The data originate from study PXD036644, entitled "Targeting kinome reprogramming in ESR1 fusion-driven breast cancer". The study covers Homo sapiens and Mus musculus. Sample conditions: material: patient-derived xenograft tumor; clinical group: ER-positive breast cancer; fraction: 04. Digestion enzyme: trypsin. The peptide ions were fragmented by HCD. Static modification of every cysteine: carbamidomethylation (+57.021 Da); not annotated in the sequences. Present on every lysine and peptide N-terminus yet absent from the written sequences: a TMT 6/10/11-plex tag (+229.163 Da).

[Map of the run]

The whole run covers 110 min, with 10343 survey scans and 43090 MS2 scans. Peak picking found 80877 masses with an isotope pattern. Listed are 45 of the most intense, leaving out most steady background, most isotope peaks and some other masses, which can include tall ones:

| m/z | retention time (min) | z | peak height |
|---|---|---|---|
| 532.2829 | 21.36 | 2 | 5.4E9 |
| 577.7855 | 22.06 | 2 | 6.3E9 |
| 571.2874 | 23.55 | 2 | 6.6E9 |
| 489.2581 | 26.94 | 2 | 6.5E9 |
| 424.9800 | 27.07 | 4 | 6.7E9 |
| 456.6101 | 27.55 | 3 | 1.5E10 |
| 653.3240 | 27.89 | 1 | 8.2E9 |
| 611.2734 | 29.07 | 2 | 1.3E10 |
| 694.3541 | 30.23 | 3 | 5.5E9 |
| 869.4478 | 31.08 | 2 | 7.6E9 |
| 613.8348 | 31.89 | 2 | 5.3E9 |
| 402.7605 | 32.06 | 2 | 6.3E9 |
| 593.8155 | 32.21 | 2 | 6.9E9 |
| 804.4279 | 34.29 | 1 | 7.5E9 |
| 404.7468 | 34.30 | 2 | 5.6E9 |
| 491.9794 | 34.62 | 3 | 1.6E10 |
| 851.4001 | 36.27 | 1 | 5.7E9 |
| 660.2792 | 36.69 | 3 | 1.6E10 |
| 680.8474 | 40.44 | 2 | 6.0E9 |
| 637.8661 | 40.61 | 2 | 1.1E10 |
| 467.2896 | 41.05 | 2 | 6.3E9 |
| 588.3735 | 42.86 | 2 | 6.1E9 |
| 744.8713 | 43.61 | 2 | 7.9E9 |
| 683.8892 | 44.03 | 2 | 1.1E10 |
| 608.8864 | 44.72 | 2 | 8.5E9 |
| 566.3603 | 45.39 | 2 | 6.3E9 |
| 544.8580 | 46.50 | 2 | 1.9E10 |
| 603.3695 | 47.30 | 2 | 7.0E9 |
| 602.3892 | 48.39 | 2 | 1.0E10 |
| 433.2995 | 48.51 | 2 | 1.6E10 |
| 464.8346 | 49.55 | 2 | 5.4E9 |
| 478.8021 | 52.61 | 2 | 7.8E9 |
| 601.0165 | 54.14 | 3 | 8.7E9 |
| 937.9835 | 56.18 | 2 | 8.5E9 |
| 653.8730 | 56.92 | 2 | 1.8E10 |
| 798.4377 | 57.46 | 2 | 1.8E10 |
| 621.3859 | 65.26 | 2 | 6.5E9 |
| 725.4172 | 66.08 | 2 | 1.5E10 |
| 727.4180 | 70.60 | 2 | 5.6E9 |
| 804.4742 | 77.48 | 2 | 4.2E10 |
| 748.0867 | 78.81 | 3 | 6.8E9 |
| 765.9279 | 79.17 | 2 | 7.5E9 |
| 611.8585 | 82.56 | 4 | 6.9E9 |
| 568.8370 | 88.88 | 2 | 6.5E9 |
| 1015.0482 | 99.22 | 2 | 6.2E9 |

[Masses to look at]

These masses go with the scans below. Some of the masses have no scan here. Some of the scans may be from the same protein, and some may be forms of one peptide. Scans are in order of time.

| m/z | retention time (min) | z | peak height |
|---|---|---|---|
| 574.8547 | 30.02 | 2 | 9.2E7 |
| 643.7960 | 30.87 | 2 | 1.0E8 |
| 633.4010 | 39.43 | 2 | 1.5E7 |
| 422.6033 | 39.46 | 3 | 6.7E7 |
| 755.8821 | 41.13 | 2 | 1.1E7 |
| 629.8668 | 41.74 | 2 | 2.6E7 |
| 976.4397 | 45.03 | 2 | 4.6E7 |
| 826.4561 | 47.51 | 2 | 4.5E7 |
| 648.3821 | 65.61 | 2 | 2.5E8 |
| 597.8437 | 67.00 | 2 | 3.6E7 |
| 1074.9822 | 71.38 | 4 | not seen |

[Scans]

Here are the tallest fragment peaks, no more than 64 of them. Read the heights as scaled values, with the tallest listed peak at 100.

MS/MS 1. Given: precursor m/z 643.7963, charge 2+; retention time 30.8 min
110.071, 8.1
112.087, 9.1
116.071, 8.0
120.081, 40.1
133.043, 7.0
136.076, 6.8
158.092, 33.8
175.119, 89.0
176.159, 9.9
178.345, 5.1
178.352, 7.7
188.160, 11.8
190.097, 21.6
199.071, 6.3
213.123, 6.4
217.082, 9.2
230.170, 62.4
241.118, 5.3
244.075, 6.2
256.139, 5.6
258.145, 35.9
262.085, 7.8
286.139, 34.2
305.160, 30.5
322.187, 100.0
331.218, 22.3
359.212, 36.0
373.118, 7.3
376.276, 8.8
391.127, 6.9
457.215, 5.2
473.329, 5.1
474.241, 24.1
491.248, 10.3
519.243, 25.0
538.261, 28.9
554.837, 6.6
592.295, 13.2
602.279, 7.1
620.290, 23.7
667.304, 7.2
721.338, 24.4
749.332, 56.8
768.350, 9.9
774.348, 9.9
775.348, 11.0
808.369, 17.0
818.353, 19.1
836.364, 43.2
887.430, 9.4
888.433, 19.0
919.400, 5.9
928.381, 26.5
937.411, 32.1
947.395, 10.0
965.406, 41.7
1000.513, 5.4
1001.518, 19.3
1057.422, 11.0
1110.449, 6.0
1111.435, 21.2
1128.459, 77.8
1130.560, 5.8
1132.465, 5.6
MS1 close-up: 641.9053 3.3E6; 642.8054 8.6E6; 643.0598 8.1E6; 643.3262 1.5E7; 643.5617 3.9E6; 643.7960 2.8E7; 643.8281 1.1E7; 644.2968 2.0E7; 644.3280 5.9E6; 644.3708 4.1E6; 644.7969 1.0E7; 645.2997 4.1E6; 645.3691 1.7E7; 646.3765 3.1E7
Assignment: ECTESEFR (prob. 99%)
Protein: Low-density lipoprotein receptor-related protein 2 (LRP2, P98164, Homo sapiens)
Fragment annotation: y1 = 175.119 | y2 = 322.187 | y4 = 538.261 | y5 = 667.304 | y6 = 768.350 | y7 = 928.381 | b1 = 359.212 | b2 = 519.243 | b3 = 620.290 | b4 = 749.332 | b5 = 836.364 | b6 = 965.406 | y1-17 = 158.092 | y2-17 = 305.160 | b3-18 = 602.279 | b5-18 = 818.353 | b6-18 = 947.395 | a1 = 331.218 | a2 = 491.248 | a3 = 592.295 | a4 = 721.338 | a5 = 808.369 | a6 = 937.411 | internal ES-18 = 199.071 | internal ES = 217.082 | internal CT-18 = 244.075 | internal CT = 262.085 | internal CTE-18 = 373.118 | internal CTE = 391.127 | imm R-17 = 112.087 | imm F = 120.081 | imm C(cam) = 133.043 | whole tag = 230.170

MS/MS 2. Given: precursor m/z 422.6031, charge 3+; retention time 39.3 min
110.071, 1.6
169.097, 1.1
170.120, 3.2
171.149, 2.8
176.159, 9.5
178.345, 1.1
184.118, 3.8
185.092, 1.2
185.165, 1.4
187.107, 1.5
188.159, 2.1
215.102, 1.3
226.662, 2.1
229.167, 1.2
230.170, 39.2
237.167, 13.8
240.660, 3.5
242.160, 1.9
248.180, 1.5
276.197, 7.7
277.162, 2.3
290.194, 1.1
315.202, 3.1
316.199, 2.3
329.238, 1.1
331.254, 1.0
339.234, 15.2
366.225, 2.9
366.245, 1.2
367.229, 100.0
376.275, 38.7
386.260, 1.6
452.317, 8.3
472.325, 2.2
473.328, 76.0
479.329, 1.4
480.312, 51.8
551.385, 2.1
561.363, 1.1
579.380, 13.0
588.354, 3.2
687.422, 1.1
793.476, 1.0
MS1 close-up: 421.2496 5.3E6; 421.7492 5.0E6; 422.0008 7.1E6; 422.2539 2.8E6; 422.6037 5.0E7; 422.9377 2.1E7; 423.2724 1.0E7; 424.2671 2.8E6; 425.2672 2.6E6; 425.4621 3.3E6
Assignment: HIVVDPK (prob. 99%)
Protein: Low-density lipoprotein receptor-related protein 2 (LRP2, P98164, Homo sapiens)
Fragment annotation: y1 = 376.275 | y2 = 473.328 | y2^2 = 237.167 | y3 = 588.354 | y4 = 687.422 | b1 = 367.229 | b1^2 = 184.118 | b2 = 480.312 | b2^2 = 240.660 | b3 = 579.380 | b3^2 = 290.194 | b5 = 793.476 | a1 = 339.234 | a2 = 452.317 | a3 = 551.385 | internal VD-28 = 187.107 | internal VD = 215.102 | imm H = 110.071 | whole tag = 230.170

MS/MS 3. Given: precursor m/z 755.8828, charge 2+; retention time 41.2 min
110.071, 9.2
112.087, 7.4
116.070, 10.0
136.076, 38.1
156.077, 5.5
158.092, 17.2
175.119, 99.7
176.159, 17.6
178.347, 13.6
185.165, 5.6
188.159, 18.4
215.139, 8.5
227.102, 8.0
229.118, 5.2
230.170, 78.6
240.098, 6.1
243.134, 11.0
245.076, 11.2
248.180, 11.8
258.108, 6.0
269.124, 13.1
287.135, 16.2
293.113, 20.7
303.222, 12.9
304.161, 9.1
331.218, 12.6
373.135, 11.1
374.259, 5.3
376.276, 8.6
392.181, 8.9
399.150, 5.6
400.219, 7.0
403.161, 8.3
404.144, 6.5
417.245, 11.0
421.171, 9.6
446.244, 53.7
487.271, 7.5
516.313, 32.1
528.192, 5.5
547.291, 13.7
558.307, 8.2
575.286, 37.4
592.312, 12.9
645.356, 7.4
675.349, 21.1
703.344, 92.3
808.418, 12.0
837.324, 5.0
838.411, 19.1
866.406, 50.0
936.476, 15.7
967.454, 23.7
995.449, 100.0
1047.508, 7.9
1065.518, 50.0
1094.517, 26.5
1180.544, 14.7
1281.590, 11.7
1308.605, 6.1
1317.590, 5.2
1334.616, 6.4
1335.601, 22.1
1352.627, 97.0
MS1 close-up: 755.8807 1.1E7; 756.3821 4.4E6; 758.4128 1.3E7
Assignment: TDEQYEVIER (prob. 99%)
Protein: Low-density lipoprotein receptor-related protein 2 (LRP2, P98164, Homo sapiens)
Fragment annotation: y1 = 175.119 | y2 = 304.161 | y3 = 417.245 | y4 = 516.313 | y5 = 645.356 | y6 = 808.418 | y7 = 936.476 | y8 = 1065.518 | y9 = 1180.544 | b1 = 331.218 | b2 = 446.244 | b3 = 575.286 | b4 = 703.344 | b5 = 866.406 | b6 = 995.449 | b7 = 1094.517 | y1-17 = 158.092 | y2-17 = 287.135 | y3-17 = 400.219 | y8-18 = 1047.508 | a1 = 303.222 | a3 = 547.291 | a4 = 675.349 | a5 = 838.411 | a6 = 967.454 | internal IE-28 = 215.139 | internal EV = 229.118 | internal EQ-18 = 240.098 | internal IE = 243.134 | internal DE = 245.076 | internal EQ = 258.108 | internal YE = 293.113 | internal DEQ = 373.135 | internal YEV = 392.181 | internal EQY-18 = 403.161 | internal EQY = 421.171 | imm R-17 = 112.087 | imm Y = 136.076 | whole tag = 230.170

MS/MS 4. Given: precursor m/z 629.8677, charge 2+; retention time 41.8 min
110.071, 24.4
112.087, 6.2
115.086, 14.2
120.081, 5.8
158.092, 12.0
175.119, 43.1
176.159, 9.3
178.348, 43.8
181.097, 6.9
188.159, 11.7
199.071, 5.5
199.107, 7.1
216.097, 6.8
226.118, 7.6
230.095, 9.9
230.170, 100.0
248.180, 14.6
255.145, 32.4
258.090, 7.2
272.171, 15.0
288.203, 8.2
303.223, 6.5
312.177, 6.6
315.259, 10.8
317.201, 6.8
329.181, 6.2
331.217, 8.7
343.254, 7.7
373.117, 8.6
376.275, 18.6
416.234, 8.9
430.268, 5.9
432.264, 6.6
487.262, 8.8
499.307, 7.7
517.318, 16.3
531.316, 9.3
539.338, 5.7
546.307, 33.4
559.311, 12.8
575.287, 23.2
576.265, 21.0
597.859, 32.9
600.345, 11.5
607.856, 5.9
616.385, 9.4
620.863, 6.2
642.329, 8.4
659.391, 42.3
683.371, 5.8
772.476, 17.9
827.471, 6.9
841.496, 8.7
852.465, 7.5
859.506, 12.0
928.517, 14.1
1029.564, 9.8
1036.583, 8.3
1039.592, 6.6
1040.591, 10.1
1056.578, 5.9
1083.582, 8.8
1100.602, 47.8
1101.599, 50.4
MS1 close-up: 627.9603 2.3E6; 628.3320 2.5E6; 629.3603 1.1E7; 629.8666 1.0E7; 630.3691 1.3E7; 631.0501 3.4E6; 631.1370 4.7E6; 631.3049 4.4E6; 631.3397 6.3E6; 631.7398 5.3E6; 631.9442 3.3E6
Assignment: TTNLLSQPR (prob. 99%)
Protein: Low-density lipoprotein receptor-related protein 2 (LRP2, P98164, Homo sapiens)
Fragment annotation: y1 = 175.119 | y2 = 272.171 | y4 = 487.262 | y5 = 600.345 | y7 = 827.471 | y8 = 928.517 | b1 = 331.217 | b2 = 432.264 | b3 = 546.307 | b4 = 659.391 | b5 = 772.476 | b6 = 859.506 | y1-17 = 158.092 | y2-17 = 255.145 | b6-18 = 841.496 | a1 = 303.223 | parent-18^2 = 620.863 | internal TNL = 329.181 | imm R-17 = 112.087 | whole tag = 230.170

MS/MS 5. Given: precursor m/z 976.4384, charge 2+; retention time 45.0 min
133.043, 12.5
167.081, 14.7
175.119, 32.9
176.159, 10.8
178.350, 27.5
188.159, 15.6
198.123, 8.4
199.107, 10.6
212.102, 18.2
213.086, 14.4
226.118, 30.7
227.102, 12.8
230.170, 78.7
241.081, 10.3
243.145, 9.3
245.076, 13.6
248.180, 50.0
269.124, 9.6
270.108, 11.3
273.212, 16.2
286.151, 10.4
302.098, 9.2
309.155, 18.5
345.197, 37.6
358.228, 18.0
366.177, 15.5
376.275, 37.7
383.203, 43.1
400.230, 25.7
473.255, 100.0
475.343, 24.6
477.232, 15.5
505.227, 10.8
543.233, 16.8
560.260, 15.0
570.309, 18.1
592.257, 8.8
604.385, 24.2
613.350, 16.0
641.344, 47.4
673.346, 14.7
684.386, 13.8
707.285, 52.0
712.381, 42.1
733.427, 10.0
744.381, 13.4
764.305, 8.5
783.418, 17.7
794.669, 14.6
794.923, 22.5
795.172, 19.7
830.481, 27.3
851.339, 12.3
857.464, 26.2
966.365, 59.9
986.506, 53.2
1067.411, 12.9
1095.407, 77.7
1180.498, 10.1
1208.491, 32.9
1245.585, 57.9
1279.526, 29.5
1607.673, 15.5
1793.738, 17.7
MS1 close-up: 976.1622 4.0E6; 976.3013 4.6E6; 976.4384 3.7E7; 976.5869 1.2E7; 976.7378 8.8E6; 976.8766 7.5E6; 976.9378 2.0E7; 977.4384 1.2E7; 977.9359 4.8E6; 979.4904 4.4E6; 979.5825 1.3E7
Assignment: DCSDGSDELALCPQR (prob. 99%)
Protein: Low-density lipoprotein receptor-related protein 2 (LRP2, P98164, Homo sapiens)
Fragment annotation: y1 = 175.119 | y3 = 400.230 | y4 = 560.260 | y5 = 673.346 | y6 = 744.381 | y7 = 857.464 | y8 = 986.506 | y11 = 1245.585 | y14 = 1607.673 | b1 = 345.197 | b2 = 505.227 | b3 = 592.257 | b4 = 707.285 | b5 = 764.305 | b6 = 851.339 | b7 = 966.365 | b8 = 1095.407 | b9 = 1208.491 | b10 = 1279.526 | y2-17 = 286.151 | y3-17 = 383.203 | y4-17 = 543.233 | a2 = 477.232 | a8 = 1067.411 | a9 = 1180.498 | internal PQ-28 = 198.123 | internal PQ = 226.118 | internal DE = 245.076 | imm C(cam) = 133.043 | whole tag = 230.170

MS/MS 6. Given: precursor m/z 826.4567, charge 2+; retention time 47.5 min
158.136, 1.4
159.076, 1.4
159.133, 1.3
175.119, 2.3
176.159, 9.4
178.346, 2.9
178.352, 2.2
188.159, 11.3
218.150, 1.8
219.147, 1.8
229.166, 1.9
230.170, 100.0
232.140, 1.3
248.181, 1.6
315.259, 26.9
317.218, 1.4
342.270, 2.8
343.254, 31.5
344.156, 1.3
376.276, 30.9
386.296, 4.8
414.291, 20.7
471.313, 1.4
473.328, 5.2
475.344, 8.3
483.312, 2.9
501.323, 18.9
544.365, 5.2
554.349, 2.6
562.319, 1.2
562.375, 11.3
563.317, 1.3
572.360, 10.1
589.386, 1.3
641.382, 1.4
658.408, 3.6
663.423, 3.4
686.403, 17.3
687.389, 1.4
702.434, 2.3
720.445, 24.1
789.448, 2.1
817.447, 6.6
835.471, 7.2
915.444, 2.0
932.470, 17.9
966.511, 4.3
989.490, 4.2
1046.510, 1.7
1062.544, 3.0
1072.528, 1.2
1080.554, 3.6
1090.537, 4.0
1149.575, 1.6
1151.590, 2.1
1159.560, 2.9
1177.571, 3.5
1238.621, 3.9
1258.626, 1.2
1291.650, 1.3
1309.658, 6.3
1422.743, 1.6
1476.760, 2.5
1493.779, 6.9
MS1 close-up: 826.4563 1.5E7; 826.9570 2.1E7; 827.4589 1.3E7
Assignment: IASANMDGTSVK (prob. 99%)
Protein: Low-density lipoprotein receptor-related protein 2 (LRP2, P98164, Homo sapiens)
Fragment annotation: y1 = 376.276 | y2 = 475.344 | y3 = 562.375 | y4 = 663.423 | y5 = 720.445 | y6 = 835.471 | y7 = 966.511 | y8 = 1080.554 | y9 = 1151.590 | y10 = 1238.621 | y11 = 1309.658 | b1 = 343.254 | b2 = 414.291 | b3 = 501.323 | b4 = 572.360 | b5 = 686.403 | b6 = 817.447 | b7 = 932.470 | b8 = 989.490 | b9 = 1090.537 | b10 = 1177.571 | y3-18 = 544.365 | y5-18 = 702.434 | y8-18 = 1062.544 | y11-18 = 1291.650 | b3-18 = 483.312 | b4-18 = 554.349 | b7-17 = 915.444 | b9-18 = 1072.528 | b10-18 = 1159.560 | b11-18 = 1258.626 | a1 = 315.259 | a2 = 386.296 | a3 = 473.328 | a5 = 658.408 | a6 = 789.448 | a10 = 1149.575 | internal AS = 159.076 | internal ASAN = 344.156 | whole tag = 230.170

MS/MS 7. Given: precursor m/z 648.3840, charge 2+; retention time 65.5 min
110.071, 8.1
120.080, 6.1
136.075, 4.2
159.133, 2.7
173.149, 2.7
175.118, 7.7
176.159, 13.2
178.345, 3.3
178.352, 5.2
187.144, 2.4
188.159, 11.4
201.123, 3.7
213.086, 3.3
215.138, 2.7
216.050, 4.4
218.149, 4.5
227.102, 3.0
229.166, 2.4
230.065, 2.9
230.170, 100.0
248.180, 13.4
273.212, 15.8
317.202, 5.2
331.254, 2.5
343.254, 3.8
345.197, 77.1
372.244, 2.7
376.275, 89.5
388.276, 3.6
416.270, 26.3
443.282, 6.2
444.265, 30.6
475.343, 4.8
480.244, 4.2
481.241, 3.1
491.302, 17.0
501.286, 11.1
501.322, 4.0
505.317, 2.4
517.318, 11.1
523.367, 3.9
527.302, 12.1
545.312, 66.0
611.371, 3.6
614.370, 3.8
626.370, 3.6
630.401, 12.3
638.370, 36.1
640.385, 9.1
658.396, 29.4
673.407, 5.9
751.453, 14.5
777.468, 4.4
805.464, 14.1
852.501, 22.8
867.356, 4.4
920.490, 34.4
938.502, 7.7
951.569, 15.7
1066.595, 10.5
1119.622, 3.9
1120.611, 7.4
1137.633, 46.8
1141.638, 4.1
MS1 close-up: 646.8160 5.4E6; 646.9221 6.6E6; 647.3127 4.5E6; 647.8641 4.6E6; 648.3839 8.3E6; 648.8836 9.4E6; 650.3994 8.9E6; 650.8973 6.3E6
Assignment: DVTIFDK (prob. 99%)
Protein: Low-density lipoprotein receptor-related protein 2 (LRP2, P98164, Homo sapiens)
Fragment annotation: y1 = 376.275 | y2 = 491.302 | y3 = 638.370 | y4 = 751.453 | y5 = 852.501 | y6 = 951.569 | b1 = 345.197 | b2 = 444.265 | b3 = 545.312 | b4 = 658.396 | b5 = 805.464 | b6 = 920.490 | b3-18 = 527.302 | b4-18 = 640.385 | a1 = 317.202 | a2 = 416.270 | a3 = 517.318 | a4 = 630.401 | a5 = 777.468 | internal TI-28 = 187.144 | internal VT = 201.123 | internal TI = 215.138 | imm F = 120.080 | whole tag = 230.170

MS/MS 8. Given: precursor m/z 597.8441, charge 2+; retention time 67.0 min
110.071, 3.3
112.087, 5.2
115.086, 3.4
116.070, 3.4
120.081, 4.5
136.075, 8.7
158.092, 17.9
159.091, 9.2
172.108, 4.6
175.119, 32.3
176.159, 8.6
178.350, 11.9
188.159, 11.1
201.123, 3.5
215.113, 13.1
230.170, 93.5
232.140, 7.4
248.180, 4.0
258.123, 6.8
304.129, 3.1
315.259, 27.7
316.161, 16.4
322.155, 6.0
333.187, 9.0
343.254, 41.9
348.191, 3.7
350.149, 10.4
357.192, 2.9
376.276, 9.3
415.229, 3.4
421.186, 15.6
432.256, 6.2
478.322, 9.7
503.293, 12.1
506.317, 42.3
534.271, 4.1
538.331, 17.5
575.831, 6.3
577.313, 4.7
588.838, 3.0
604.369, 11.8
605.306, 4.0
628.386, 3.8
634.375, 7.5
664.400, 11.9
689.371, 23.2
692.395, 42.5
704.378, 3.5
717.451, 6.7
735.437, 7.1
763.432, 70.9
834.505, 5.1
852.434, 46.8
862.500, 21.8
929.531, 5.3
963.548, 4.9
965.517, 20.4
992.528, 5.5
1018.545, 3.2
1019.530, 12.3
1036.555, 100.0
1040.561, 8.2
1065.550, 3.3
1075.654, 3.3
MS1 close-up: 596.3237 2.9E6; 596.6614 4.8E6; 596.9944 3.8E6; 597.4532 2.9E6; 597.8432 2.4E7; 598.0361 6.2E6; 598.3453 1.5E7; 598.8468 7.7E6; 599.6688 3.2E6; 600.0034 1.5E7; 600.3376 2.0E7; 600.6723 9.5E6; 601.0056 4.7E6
Assignment: LYWAVTGR (prob. 99%)
Protein: Low-density lipoprotein receptor-related protein 2 (LRP2, P98164, Homo sapiens)
Fragment annotation: y1 = 175.119 | y2 = 232.140 | y3 = 333.187 | y4 = 432.256 | y5 = 503.293 | y6 = 689.371 | y7 = 852.434 | b1 = 343.254 | b2 = 506.317 | b3 = 692.395 | b4 = 763.432 | b5 = 862.500 | b6 = 963.548 | y1-17 = 158.092 | y2-17 = 215.113 | y3-17 = 316.161 | y4-17 = 415.229 | a1 = 315.259 | a2 = 478.322 | a3 = 664.400 | a4 = 735.437 | a5 = 834.505 | parent-18^2 = 588.838 | internal VT = 201.123 | internal WA = 258.123 | internal YW-28 = 322.155 | internal YW = 350.149 | internal WAV = 357.192 | internal YWA = 421.186 | imm R-17 = 112.087 | imm Y = 136.075 | imm W = 159.091 | whole tag = 230.170
Probable second peptide in the scan: LYKPDIPMK/3 at m/z 598.04, with y1 = 376.276 | y3 = 604.369 | y4 = 717.451 | y6 = 929.531 | b5 = 1075.654

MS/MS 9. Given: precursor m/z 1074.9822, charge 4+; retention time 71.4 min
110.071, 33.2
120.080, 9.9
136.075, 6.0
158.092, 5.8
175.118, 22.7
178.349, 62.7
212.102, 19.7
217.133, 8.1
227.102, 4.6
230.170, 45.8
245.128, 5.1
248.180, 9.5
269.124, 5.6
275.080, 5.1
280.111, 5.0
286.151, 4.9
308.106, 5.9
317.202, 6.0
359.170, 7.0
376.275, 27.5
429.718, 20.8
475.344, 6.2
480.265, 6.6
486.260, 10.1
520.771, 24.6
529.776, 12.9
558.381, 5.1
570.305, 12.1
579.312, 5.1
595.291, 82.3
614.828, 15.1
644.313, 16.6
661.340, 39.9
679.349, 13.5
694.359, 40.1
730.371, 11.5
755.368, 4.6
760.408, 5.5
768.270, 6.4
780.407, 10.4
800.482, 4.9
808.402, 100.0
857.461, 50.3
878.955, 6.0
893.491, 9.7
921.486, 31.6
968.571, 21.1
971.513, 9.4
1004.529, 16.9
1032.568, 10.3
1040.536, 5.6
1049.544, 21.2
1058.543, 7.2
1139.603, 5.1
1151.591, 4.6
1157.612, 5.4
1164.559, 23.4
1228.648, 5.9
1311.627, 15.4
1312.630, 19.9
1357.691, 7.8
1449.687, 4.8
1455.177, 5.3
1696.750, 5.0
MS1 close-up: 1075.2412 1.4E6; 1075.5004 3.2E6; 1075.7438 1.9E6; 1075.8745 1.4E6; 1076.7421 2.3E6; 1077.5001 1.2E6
Assignment: SYDVNIQTGSNACNQPTHPNGDCSHFCFPVPNFQR at M+2 (prob. 75%); or SYDVNIQTGSNACNQPTHPN(+0.98)GDCSHFCFPVPNFQR at M+1 (prob. 10%)
Protein: Low-density lipoprotein receptor-related protein 2 (LRP2, P98164, Homo sapiens)
Fragment annotation (first sequence): y1 = 175.118 | y5 = 661.340 | y6 = 760.408 | y7 = 857.461 | y8 = 1004.529 | y9 = 1164.559 | y10 = 1311.627 | b1 = 317.202 | b2 = 480.265 | b3 = 595.291 | b4 = 694.359 | b5 = 808.402 | b6 = 921.486 | b7 = 1049.544 | y1-17 = 158.092 | y2-17 = 286.151 | y5-17 = 644.313 | a5 = 780.407 | a6 = 893.491 | internal PN = 212.102 | internal FP-28 = 217.133 | internal FP = 245.128 | internal PNG = 269.124 | internal CN = 275.080 | internal FC-28 = 280.111 | internal FC = 308.106 | internal PNF = 359.170 | imm H = 110.071 | imm F = 120.080 | imm Y = 136.075 | whole tag = 230.170 | y10 13C = 1312.630

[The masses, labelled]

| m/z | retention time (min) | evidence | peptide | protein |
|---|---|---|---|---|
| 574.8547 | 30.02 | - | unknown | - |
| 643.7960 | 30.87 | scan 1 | ECTESEFR | LRP2 |
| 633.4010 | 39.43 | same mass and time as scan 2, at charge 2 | HIVVDPK | LRP2 |
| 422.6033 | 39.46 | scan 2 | HIVVDPK | LRP2 |
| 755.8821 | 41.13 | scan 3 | TDEQYEVIER | LRP2 |
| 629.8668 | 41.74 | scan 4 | TTNLLSQPR | LRP2 |
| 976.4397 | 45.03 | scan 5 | DCSDGSDELALCPQR | LRP2 |
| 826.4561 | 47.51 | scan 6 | IASANMDGTSVK | LRP2 |
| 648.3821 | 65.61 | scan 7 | DVTIFDK | LRP2 |
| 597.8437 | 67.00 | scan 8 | LYWAVTGR | LRP2 |
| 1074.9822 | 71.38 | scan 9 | SYDVNIQTGSNACNQPTHPNGDCSHFCFPVPNFQR at M+2 (uncertain) | LRP2 |

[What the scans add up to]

- Scans 1, 2, 3, 4, 5, 6, 7, 8 and 9: 9 peptides of Low-density lipoprotein receptor-related protein 2 (LRP2, P98164, Homo sapiens). These scans cover residues 962-996, 1900-1911, 1933-1940, 1976-1985, 2194-2200, 2325-2331, 2630-2638, 3537-3551 and 3758-3765 of its 4655 residues.